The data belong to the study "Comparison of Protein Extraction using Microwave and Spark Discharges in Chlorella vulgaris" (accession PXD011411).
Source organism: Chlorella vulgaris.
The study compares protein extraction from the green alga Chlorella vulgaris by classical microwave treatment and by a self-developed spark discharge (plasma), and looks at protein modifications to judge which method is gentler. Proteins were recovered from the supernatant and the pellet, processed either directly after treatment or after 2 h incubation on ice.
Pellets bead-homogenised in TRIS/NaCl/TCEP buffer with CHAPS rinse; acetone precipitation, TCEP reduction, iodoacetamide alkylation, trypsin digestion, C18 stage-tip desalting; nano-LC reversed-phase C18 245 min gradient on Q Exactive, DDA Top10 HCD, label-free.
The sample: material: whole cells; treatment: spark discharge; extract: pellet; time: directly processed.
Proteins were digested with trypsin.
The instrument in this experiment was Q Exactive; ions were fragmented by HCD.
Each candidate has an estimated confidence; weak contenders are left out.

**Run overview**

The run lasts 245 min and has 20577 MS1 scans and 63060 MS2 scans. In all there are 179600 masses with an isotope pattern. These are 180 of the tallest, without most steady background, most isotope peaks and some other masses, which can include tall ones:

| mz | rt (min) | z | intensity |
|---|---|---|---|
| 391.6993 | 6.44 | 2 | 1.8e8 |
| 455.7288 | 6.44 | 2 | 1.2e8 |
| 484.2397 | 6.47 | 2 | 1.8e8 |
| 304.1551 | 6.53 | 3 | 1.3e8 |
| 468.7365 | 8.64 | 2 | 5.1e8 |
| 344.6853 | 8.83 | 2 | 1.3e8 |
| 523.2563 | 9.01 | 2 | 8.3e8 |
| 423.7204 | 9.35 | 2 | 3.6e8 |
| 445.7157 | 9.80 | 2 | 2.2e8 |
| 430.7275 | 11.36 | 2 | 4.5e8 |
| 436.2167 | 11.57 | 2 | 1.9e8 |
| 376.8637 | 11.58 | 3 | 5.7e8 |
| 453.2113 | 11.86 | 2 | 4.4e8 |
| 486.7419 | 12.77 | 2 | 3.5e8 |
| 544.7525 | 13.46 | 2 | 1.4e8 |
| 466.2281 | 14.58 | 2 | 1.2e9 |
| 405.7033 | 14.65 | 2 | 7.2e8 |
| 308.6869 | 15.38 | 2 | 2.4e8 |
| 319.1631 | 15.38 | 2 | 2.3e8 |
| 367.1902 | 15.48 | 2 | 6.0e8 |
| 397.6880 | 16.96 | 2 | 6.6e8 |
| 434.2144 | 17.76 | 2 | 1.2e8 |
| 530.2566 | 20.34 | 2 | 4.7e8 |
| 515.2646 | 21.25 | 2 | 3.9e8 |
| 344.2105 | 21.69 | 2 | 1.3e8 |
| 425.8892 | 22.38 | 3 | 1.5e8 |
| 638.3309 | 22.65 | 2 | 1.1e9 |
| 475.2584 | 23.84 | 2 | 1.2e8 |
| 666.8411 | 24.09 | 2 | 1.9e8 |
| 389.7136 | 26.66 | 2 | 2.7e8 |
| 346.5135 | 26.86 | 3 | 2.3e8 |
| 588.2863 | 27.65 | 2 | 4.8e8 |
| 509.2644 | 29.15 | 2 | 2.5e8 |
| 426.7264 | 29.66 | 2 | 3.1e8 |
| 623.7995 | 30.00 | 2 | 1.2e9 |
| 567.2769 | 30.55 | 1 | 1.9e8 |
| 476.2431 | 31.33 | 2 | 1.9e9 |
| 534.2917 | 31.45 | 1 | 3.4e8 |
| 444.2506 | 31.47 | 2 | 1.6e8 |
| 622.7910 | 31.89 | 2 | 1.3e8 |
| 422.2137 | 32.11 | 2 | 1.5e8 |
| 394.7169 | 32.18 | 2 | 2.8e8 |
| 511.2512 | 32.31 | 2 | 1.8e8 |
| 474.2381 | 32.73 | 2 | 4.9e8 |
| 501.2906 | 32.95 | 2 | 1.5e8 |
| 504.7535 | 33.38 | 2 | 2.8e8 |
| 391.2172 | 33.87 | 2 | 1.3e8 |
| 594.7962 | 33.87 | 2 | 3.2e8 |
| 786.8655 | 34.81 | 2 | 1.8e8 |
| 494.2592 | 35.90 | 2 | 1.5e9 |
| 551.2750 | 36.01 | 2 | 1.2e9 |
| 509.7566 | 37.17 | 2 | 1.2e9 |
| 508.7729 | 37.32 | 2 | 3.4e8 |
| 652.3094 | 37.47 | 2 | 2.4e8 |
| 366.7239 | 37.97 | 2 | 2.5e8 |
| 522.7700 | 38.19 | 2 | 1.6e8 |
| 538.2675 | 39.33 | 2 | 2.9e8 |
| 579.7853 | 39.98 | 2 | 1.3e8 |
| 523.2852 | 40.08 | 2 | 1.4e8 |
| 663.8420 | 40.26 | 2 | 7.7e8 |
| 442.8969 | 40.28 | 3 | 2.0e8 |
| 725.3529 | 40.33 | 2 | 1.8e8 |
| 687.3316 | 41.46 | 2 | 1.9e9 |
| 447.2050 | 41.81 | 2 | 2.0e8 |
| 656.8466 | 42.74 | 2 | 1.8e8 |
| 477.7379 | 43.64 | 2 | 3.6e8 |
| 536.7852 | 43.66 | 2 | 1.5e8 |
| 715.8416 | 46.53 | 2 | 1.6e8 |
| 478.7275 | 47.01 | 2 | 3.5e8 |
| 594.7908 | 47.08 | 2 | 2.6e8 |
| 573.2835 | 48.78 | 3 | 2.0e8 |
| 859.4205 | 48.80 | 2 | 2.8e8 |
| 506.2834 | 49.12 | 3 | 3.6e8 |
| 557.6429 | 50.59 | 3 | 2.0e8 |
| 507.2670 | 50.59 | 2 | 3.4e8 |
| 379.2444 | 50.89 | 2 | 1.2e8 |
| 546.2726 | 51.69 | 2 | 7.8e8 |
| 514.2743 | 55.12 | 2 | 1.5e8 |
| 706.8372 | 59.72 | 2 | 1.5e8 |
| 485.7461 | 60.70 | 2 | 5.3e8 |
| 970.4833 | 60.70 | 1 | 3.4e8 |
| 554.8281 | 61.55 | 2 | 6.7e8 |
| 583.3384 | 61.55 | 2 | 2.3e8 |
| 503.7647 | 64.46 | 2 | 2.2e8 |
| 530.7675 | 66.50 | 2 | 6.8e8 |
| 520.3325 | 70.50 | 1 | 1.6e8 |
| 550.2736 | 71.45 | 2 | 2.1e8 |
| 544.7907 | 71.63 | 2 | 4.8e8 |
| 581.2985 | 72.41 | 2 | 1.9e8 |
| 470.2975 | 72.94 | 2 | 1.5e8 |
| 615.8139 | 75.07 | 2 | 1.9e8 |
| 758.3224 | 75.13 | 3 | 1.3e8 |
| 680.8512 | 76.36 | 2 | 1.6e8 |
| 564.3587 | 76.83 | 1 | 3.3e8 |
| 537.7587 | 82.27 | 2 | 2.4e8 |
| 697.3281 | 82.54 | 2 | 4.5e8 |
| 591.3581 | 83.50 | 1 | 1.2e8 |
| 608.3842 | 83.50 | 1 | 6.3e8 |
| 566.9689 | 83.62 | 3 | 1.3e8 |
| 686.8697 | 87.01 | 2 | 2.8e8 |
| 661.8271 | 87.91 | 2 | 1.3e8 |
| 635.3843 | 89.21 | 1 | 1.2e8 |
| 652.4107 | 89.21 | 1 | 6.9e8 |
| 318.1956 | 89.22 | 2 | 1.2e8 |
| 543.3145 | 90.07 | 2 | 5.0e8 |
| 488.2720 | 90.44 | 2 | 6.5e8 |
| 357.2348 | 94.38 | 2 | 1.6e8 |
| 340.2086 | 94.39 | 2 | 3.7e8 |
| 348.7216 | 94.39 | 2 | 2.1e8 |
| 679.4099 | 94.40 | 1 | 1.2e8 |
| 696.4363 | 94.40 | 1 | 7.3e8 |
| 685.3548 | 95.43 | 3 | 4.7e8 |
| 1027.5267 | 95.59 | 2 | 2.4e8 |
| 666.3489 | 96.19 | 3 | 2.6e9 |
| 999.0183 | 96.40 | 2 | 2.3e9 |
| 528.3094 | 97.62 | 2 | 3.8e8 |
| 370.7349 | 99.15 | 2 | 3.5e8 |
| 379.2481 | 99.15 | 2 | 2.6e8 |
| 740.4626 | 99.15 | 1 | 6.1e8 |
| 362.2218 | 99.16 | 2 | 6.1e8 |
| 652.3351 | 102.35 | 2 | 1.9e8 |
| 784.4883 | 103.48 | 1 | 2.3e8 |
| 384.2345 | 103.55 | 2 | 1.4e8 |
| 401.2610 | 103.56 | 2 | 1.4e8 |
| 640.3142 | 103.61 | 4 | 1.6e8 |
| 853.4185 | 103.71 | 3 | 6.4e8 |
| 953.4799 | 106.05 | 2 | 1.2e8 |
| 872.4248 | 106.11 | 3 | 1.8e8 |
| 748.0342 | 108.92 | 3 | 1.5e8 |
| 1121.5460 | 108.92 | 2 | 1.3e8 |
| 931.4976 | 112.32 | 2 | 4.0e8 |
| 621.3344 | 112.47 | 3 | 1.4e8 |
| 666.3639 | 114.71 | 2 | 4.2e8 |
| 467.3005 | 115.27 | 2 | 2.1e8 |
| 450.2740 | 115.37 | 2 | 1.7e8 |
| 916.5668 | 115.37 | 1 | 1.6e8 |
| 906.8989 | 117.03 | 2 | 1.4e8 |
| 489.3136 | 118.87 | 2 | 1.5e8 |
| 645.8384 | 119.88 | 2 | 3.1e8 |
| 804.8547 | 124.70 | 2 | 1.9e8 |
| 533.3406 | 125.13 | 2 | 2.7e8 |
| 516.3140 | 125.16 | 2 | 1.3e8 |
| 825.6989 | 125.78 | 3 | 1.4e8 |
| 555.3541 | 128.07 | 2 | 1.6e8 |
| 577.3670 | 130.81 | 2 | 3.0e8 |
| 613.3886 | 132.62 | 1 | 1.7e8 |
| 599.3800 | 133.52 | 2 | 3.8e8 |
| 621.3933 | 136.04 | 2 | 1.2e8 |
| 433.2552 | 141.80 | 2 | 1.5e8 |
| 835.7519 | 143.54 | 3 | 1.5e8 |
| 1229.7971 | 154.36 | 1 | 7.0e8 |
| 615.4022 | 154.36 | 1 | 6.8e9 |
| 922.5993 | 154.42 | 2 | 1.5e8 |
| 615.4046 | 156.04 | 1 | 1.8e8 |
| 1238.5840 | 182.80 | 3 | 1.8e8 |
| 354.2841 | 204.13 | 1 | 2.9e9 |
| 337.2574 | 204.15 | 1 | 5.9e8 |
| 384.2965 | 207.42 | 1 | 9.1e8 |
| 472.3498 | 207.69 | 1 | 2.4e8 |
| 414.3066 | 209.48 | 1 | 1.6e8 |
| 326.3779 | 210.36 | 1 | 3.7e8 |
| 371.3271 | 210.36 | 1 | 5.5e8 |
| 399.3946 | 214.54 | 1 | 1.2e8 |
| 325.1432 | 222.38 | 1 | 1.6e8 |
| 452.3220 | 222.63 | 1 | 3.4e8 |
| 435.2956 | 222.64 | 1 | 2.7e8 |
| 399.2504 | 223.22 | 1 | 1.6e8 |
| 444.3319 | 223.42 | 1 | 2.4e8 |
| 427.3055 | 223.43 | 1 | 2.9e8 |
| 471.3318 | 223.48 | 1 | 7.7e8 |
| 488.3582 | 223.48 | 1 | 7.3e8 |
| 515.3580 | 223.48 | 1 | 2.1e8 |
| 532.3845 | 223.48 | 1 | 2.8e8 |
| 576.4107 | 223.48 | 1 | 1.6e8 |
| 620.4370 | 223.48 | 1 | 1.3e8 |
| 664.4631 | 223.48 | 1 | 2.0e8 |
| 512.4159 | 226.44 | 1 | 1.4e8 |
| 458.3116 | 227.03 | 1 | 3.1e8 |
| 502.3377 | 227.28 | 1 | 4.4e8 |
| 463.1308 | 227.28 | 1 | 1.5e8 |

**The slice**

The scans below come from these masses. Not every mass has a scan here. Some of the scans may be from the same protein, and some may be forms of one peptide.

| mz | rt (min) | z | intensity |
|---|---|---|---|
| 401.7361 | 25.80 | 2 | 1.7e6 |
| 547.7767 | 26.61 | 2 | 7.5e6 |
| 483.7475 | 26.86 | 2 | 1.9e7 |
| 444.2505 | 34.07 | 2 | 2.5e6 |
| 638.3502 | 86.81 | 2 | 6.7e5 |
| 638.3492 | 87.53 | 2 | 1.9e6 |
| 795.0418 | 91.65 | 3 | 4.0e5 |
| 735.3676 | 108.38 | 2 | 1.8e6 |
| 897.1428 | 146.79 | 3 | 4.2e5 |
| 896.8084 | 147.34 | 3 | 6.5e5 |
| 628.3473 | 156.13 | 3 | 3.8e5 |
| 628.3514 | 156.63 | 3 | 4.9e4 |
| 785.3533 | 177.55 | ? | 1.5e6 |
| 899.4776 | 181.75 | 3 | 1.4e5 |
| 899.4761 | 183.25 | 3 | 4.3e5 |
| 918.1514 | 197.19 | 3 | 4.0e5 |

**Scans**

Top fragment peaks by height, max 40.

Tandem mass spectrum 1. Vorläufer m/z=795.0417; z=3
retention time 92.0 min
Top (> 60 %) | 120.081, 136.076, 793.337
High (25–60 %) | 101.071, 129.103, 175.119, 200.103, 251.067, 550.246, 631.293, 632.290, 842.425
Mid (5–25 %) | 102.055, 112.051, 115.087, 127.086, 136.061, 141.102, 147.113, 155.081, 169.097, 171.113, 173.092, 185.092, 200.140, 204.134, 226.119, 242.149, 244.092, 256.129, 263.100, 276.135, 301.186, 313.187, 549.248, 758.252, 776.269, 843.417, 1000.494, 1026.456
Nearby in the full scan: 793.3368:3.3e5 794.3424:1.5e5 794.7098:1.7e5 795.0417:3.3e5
Peptide matches:
- FQAEETAYLQNSGTPLTDDGPK picked at isotope +1: 0.85
- something else: 0.15
Source protein: Alanine--tRNA ligase (D9Q98_002898, A0A9D4YZP9)
Identified fragments: imm. Q = 101.071 | imm. E = 102.055 | imm. F = 120.081 | y1-H2O = 129.103 | imm. Y = 136.076 | y1 = 147.113 | internal GTP = 256.129 | b2 = 276.135 | y3 = 301.186 | y6 = 632.290 | y8 = 842.425 | y10 = 1000.494

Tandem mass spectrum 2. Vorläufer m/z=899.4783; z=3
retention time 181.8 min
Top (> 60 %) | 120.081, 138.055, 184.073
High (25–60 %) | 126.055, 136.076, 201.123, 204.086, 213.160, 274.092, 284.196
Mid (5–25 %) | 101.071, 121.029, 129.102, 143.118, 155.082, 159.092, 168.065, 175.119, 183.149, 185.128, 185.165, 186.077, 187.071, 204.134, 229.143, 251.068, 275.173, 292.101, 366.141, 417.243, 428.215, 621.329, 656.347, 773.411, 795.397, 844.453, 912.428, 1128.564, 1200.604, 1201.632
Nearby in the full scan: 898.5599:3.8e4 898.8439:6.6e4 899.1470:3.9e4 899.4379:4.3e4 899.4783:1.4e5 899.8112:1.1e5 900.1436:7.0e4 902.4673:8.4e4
Peptide matches:
- IVAVTGDEAEAAIALADQLAEQVAAAGK picked at isotope +1: 0.90
Source protein: Alanine--tRNA ligase (D9Q98_002898, A0A9D4YZP9)
Identified fragments: imm. Q = 101.071 | y1-H2O = 129.102 | a2 = 185.165 | y2 = 204.134 | b2 = 213.160 | y3 = 275.173 | b3 = 284.196 | y5 = 417.243 | y8 = 773.411 | y9 = 844.453 | y12 = 1200.604

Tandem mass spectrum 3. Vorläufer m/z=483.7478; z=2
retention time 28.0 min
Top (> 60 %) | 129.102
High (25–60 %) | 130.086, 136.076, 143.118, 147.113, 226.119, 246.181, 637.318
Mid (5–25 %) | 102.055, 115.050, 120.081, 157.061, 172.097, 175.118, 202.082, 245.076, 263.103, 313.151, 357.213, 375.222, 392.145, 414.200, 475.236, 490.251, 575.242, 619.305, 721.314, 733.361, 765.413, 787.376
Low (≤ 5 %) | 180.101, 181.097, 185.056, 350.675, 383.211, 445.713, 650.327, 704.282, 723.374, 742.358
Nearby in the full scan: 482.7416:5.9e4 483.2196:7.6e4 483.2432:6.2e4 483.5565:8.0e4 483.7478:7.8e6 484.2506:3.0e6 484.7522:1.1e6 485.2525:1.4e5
Peptide matches:
- SNKFDEVK: 0.99
Source protein: Antifreeze protein (D9Q98_008220, A0A9D4TG85)
Identified fragments: imm. E = 102.055 | imm. F = 120.081 | y1-H2O = 129.102 | y1-NH3 = 130.086 | y1 = 147.113 | b2-NH3 = 185.056 | b2 = 202.082 | internal DE = 245.076 | y2 = 246.181 | internal FD = 263.103 | b3-NH3 = 313.151 | y3-H2O = 357.213 | y3 = 375.222 | y6^2 = 383.211 | internal FDE = 392.145 | precursor-NH3^2 = 475.236 | y4 = 490.251 | b5-NH3 = 575.242 | y5-H2O = 619.305 | y5 = 637.318 | b6-NH3 = 704.282 | b6 = 721.314 | y6 = 765.413

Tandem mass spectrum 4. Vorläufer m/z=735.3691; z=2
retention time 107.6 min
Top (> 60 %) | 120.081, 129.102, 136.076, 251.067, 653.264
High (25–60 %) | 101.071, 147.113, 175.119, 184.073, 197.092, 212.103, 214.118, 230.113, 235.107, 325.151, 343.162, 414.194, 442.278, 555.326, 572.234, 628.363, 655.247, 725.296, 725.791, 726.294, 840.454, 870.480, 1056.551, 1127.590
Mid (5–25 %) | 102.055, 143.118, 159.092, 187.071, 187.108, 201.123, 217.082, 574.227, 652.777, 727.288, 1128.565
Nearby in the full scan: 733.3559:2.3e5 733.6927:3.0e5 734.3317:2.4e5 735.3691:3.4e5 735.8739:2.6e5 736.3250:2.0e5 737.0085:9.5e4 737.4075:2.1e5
Peptide matches:
- [Acetyl]-ATQAGELEWPVAR: 0.99
Source protein: Alanine--tRNA ligase (D9Q98_002898, A0A9D4YZP9)
Identified fragments: imm. Q = 101.071 | imm. E = 102.055 | imm. W = 159.092 | y1 = 175.119 | a2 = 187.108 | b2-H2O = 197.092 | b3-H2O = 325.151 | b3 = 343.162 | b4 = 414.194 | y4 = 442.278 | y5 = 628.363 | y7 = 870.480 | y9 = 1056.551 | y10 = 1127.590

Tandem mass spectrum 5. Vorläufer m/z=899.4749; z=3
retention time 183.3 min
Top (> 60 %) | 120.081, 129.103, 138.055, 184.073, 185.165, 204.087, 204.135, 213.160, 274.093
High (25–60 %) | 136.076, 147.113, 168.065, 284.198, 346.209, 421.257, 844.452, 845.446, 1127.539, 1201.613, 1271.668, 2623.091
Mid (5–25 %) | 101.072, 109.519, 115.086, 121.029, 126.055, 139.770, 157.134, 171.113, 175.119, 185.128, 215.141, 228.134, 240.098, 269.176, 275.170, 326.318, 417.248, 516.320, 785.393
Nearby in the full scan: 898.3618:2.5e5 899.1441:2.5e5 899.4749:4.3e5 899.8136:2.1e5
Peptide matches:
- IVAVTGDEAEAAIALADQLAEQVAAAGK picked at isotope +1: 0.85
- something else: 0.15
Source protein: Alanine--tRNA ligase (D9Q98_002898, A0A9D4YZP9)
Identified fragments: imm. Q = 101.072 | y1-H2O = 129.103 | y1 = 147.113 | a2 = 185.165 | y2 = 204.135 | b2 = 213.160 | y3 = 275.170 | b3 = 284.198 | y4 = 346.209 | y5 = 417.248 | y6 = 516.320 | b8 = 785.393 | y9 = 844.452 | b12 = 1127.539 | y13 = 1271.668

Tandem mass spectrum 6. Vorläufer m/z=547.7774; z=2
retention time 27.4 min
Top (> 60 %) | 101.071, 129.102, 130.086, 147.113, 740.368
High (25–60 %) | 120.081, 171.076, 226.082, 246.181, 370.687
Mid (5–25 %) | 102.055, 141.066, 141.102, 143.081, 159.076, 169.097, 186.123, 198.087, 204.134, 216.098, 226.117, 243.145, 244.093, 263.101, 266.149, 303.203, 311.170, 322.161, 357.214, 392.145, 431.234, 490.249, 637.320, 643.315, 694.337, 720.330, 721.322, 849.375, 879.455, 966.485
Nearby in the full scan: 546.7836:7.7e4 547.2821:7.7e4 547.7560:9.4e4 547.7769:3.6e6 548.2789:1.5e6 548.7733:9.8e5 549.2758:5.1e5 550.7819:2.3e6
Against scan 3, the neutral mass is about 128.06 Da heavier. Shared peaks include that scan's y1, y2, y4 and y5. Shifted by that mass: that scan's b6 to 849.375 (b7 here).
Peptide matches:
- [Carbamidomethyl]-ASNKFDEVK: 0.90
Source protein: Antifreeze protein (D9Q98_008220, A0A9D4TG85)
Identified fragments: a1 = 101.071 | imm. E = 102.055 | imm. F = 120.081 | y1-H2O = 129.102 | y1-NH3 = 130.086 | y1 = 147.113 | b2-H2O = 198.087 | b2 = 216.098 | internal NK = 243.145 | y2 = 246.181 | internal FD = 263.101 | y3-H2O = 357.214 | internal FDE = 392.145 | y4 = 490.249 | y5 = 637.320 | b6 = 720.330 | b7 = 849.375 | y7 = 879.455 | y8 = 966.485

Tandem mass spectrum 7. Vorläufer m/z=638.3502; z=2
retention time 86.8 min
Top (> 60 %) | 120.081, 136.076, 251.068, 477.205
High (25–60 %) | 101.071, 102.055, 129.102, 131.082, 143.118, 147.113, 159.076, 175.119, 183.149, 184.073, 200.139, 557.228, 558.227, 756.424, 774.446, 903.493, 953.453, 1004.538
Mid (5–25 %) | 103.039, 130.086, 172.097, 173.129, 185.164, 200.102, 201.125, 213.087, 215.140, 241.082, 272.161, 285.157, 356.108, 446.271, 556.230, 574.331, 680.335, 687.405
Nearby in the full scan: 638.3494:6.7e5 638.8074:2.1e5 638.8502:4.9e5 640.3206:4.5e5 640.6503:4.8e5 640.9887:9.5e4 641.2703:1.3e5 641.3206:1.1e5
Peptide matches:
- SALTESLQGLTR: 0.99
Source protein: Alanine--tRNA ligase (D9Q98_002898, A0A9D4YZP9)
Identified fragments: imm. Q = 101.071 | imm. E = 102.055 | a2 = 131.082 | b2 = 159.076 | y1 = 175.119 | b3 = 272.161 | y4 = 446.271 | y5 = 574.331 | y7 = 774.446 | y8 = 903.493 | y9 = 1004.538

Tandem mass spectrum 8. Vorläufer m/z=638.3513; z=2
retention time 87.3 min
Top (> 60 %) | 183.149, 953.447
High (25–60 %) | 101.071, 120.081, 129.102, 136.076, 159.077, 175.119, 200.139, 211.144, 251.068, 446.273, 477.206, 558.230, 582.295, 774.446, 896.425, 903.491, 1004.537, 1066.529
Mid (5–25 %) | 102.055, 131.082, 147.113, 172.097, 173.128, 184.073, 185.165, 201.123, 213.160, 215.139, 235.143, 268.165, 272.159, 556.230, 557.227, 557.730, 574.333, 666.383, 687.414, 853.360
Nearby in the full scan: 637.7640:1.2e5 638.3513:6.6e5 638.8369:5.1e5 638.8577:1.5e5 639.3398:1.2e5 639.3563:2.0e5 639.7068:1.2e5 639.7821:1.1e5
Same precursor as scan 7. The peaks in common include that scan's b2, b3, y1, y4, y5, y7, y8 and y9.
Peptide matches:
- SALTESLQGLTR: 0.99
Source protein: Alanine--tRNA ligase (D9Q98_002898, A0A9D4YZP9)
Identified fragments: imm. Q = 101.071 | imm. E = 102.055 | a2 = 131.082 | b2 = 159.077 | y1 = 175.119 | b3 = 272.159 | y4 = 446.273 | y5 = 574.333 | y6 = 687.414 | y7 = 774.446 | y8 = 903.491 | y9 = 1004.537

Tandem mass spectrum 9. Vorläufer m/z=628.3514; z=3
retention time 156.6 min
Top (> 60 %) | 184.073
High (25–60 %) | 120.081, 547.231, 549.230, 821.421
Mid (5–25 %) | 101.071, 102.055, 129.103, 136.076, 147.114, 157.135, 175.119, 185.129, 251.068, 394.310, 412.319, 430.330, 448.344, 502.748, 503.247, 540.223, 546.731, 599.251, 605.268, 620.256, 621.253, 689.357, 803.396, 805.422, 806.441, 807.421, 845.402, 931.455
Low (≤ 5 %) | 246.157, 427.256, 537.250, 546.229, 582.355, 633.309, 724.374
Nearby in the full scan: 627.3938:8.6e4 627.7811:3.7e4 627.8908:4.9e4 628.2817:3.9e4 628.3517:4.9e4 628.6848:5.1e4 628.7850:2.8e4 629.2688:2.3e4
Peptide matches:
- ALEILADILQNSNLEAR: 0.90
Source protein: mitochondrial processing peptidase (D9Q98_007607, A0A9D4YVS2)
Identified fragments: imm. Q = 101.071 | imm. E = 102.055 | a2 = 157.135 | y1 = 175.119 | b2 = 185.129 | y2 = 246.157 | b4 = 427.256 | y6 = 689.357 | y7 = 803.396 | y8 = 931.455

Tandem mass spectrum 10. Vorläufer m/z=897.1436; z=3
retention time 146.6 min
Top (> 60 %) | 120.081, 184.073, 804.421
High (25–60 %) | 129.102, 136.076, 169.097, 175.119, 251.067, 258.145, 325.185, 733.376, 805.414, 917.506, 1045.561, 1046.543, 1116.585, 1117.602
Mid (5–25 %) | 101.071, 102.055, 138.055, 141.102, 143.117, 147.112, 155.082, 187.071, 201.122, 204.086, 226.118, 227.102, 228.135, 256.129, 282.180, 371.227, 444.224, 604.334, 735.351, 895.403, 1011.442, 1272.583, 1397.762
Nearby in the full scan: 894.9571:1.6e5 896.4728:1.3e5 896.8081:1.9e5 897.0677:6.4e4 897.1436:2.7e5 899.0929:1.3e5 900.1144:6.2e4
Peptide matches:
- FGSPFAQQLNLSPALAQLAETQVTR picked at isotope +2: 0.85
- something else: 0.15
Source protein: mitochondrial processing peptidase (D9Q98_007607, A0A9D4YVS2)
Identified fragments: imm. Q = 101.071 | imm. E = 102.055 | imm. F = 120.081 | y1 = 175.119 | internal SPA = 256.129 | internal PAL = 282.180 | internal PFAQ = 444.224 | y5 = 604.334 | y6 = 733.376 | b7 = 735.351 | y7 = 804.421 | y8 = 917.506 | y9 = 1045.561 | y10 = 1116.585 | y13 = 1397.762

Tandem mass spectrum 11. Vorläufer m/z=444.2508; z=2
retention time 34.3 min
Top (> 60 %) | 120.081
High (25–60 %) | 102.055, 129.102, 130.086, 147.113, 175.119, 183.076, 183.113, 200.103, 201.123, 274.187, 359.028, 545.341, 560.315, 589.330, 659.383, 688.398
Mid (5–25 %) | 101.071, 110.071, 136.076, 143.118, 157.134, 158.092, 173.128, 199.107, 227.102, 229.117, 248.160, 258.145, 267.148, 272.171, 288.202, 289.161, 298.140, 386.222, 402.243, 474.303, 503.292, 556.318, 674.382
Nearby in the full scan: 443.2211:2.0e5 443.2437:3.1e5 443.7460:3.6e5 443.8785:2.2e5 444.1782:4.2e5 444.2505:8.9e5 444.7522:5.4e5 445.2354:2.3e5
Peptide matches:
- EVVGTLGGR: 0.99
Source protein: Alanine--tRNA ligase (D9Q98_002898, A0A9D4YZP9)
Identified fragments: a1 = 102.055 | y1-NH3 = 158.092 | y1 = 175.119 | a2 = 201.123 | b2 = 229.117 | internal VGT = 258.145 | y3 = 289.161 | y4 = 402.243 | y5 = 503.292 | y6 = 560.315 | y7 = 659.383

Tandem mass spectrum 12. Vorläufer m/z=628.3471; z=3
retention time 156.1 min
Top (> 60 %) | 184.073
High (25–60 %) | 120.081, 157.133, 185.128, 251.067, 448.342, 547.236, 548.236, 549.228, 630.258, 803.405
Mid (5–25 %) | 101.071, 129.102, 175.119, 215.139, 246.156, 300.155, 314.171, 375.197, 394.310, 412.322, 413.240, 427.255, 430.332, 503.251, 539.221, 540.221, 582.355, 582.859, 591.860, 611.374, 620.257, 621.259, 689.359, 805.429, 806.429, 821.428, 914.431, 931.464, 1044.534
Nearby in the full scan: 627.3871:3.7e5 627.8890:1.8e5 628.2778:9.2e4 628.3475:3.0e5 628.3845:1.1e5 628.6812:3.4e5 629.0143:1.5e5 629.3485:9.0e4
Same precursor as scan 9. Recurring here: that scan's b2, b4, y1, y2, y6, y7 and y8.
Peptide matches:
- ALEILADILQNSNLEAR: 0.99
Source protein: mitochondrial processing peptidase (D9Q98_007607, A0A9D4YVS2)
Identified fragments: imm. Q = 101.071 | a2 = 157.133 | y1 = 175.119 | b2 = 185.128 | y2 = 246.156 | internal LAD = 300.155 | b3 = 314.171 | y3 = 375.197 | internal ILAD = 413.240 | b4 = 427.255 | b6 = 611.374 | y6 = 689.359 | y7 = 803.405 | y8-NH3 = 914.431 | y8 = 931.464 | y9 = 1044.534

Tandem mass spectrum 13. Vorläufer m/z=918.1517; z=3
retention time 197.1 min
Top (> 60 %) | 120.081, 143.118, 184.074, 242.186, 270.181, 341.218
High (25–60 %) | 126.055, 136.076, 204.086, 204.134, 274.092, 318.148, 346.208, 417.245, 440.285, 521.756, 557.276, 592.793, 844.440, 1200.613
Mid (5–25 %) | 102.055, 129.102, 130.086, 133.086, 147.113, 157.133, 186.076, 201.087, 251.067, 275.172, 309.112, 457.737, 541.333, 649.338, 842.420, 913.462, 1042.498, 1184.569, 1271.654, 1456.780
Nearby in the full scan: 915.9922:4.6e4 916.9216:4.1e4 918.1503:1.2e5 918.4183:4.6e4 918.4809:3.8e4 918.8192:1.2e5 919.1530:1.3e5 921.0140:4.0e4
Peptide matches:
- [Carbamidomethyl]-IVAVTGDEAEAAIALADQLAEQVAAAGK: 0.70
- something else: 0.30
Source protein: Alanine--tRNA ligase (D9Q98_002898, A0A9D4YZP9), if the peptide is right
Identified fragments: imm. E = 102.055 | y1-H2O = 129.102 | y1-NH3 = 130.086 | a1 = 143.118 | y1 = 147.113 | internal EA = 201.087 | y2 = 204.134 | a2 = 242.186 | b2 = 270.181 | y3 = 275.172 | b3 = 341.218 | y4 = 346.208 | y5 = 417.245 | b4 = 440.285 | b5 = 541.333 | b8 = 842.420 | y9 = 844.440 | b9 = 913.462 | b10 = 1042.498 | b12 = 1184.569 | y12 = 1200.613 | y13 = 1271.654

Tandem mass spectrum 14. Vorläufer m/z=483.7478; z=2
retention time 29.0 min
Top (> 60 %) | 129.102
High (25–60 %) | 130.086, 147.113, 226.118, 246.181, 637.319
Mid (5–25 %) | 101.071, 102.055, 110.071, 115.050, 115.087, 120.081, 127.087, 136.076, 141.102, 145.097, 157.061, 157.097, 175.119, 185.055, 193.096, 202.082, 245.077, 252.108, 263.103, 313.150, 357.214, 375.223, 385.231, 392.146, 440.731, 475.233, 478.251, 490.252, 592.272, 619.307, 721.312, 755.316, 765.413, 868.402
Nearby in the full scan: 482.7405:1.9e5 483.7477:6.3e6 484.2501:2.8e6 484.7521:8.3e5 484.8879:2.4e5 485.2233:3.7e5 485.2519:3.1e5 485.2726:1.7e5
Same precursor as scan 3. Recurring here: scan 3's b2, b6, y1, y2, y3, y4, y5 and y6.
Peptide matches:
- SNKFDEVK: 0.99
Source protein: Antifreeze protein (D9Q98_008220, A0A9D4TG85)
Identified fragments: imm. E = 102.055 | imm. F = 120.081 | y1-H2O = 129.102 | y1-NH3 = 130.086 | y1 = 147.113 | b2-NH3 = 185.055 | b2 = 202.082 | internal DE = 245.077 | y2 = 246.181 | internal FD = 263.103 | b3-NH3 = 313.150 | y3-H2O = 357.214 | y3 = 375.223 | internal FDE = 392.146 | precursor-NH3^2 = 475.233 | y4 = 490.252 | b5 = 592.272 | y5-H2O = 619.307 | y5 = 637.319 | b6 = 721.312 | y6 = 765.413

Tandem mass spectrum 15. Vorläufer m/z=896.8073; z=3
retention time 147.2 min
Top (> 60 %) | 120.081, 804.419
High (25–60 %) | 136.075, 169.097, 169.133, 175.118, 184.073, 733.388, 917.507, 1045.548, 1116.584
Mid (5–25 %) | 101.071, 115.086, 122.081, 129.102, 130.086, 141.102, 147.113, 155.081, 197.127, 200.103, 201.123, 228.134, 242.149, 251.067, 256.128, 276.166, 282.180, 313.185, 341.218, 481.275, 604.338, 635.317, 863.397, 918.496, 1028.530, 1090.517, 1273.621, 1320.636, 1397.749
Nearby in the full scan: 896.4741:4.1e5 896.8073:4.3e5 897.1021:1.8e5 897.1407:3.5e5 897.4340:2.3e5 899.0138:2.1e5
Peptide matches:
- FGSPFAQQLNLSPALAQLAETQVTR picked at isotope +1: 0.70
- FGSPFAQQLN[Deamidated]LSPALAQLAETQVTR: 0.20
Source protein: mitochondrial processing peptidase (D9Q98_007607, A0A9D4YVS2)
Identified fragments (best match): imm. Q = 101.071 | imm. F = 120.081 | internal PA-CO = 141.102 | internal PA = 169.097 | y1 = 175.118 | internal AQ = 200.103 | internal LS = 201.123 | internal LN = 228.134 | internal QL = 242.149 | internal SPA = 256.128 | y2 = 276.166 | internal PAL = 282.180 | internal LAQ = 313.185 | internal LNL = 341.218 | internal PALAQ = 481.275 | y5 = 604.338 | y6 = 733.388 | y7 = 804.419 | b8 = 863.397 | y8 = 917.507 | y9-NH3 = 1028.530 | y9 = 1045.548 | b10 = 1090.517 | y10 = 1116.584 | b12-NH3 = 1273.621 | y13 = 1397.749

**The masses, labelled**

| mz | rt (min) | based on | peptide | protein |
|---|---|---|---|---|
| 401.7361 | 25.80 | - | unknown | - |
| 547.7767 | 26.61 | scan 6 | [Carbamidomethyl]-ASNKFDEVK | Antifreeze protein (A0A9D4TG85) |
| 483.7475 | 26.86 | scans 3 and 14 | SNKFDEVK | Antifreeze protein (A0A9D4TG85) |
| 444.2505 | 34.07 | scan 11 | EVVGTLGGR | Alanine--tRNA ligase (A0A9D4YZP9) |
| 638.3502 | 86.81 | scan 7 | SALTESLQGLTR | Alanine--tRNA ligase (A0A9D4YZP9) |
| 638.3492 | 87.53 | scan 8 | SALTESLQGLTR | Alanine--tRNA ligase (A0A9D4YZP9) |
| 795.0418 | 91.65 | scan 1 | FQAEETAYLQNSGTPLTDDGPK picked at isotope +1 | Alanine--tRNA ligase (A0A9D4YZP9) |
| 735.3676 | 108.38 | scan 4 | [Acetyl]-ATQAGELEWPVAR | Alanine--tRNA ligase (A0A9D4YZP9) |
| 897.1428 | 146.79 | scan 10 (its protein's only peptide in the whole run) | FGSPFAQQLNLSPALAQLAETQVTR picked at isotope +2 | mitochondrial processing peptidase (A0A9D4YVS2) (rests on one peptide) |
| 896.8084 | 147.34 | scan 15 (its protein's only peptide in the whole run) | FGSPFAQQLNLSPALAQLAETQVTR picked at isotope +1 (uncertain) | mitochondrial processing peptidase (A0A9D4YVS2) (rests on one peptide) |
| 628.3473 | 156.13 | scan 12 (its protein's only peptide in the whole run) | ALEILADILQNSNLEAR | mitochondrial processing peptidase (A0A9D4YVS2) (rests on one peptide) |
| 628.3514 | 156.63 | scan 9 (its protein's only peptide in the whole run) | ALEILADILQNSNLEAR | mitochondrial processing peptidase (A0A9D4YVS2) (rests on one peptide) |
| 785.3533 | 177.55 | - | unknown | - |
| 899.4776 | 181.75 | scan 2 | IVAVTGDEAEAAIALADQLAEQVAAAGK picked at isotope +1 | Alanine--tRNA ligase (A0A9D4YZP9) |
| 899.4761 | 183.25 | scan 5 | IVAVTGDEAEAAIALADQLAEQVAAAGK picked at isotope +1 | Alanine--tRNA ligase (A0A9D4YZP9) |
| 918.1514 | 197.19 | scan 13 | [Carbamidomethyl]-IVAVTGDEAEAAIALADQLAEQVAAAGK (uncertain) | Alanine--tRNA ligase (A0A9D4YZP9), if the peptide is right |

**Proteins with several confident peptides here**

- Scans 1, 2, 4, 5, 7, 8 and 11: 5 peptides of Alanine--tRNA ligase (D9Q98_002898, A0A9D4YZP9). These scans cover residues 2-14, 470-491, 746-773, 801-812 and 909-917 of its 950 residues. Scan 13 may belong here too.
- Scans 3, 6 and 14: 2 peptides of Antifreeze protein (D9Q98_008220, A0A9D4TG85). These scans cover residues 149-157 of its 179 residues.
- Scans 9, 10, 12 and 15: 2 peptides of mitochondrial processing peptidase (D9Q98_007607, A0A9D4YVS2). These scans cover residues 37-61 and 153-169 of its 492 residues.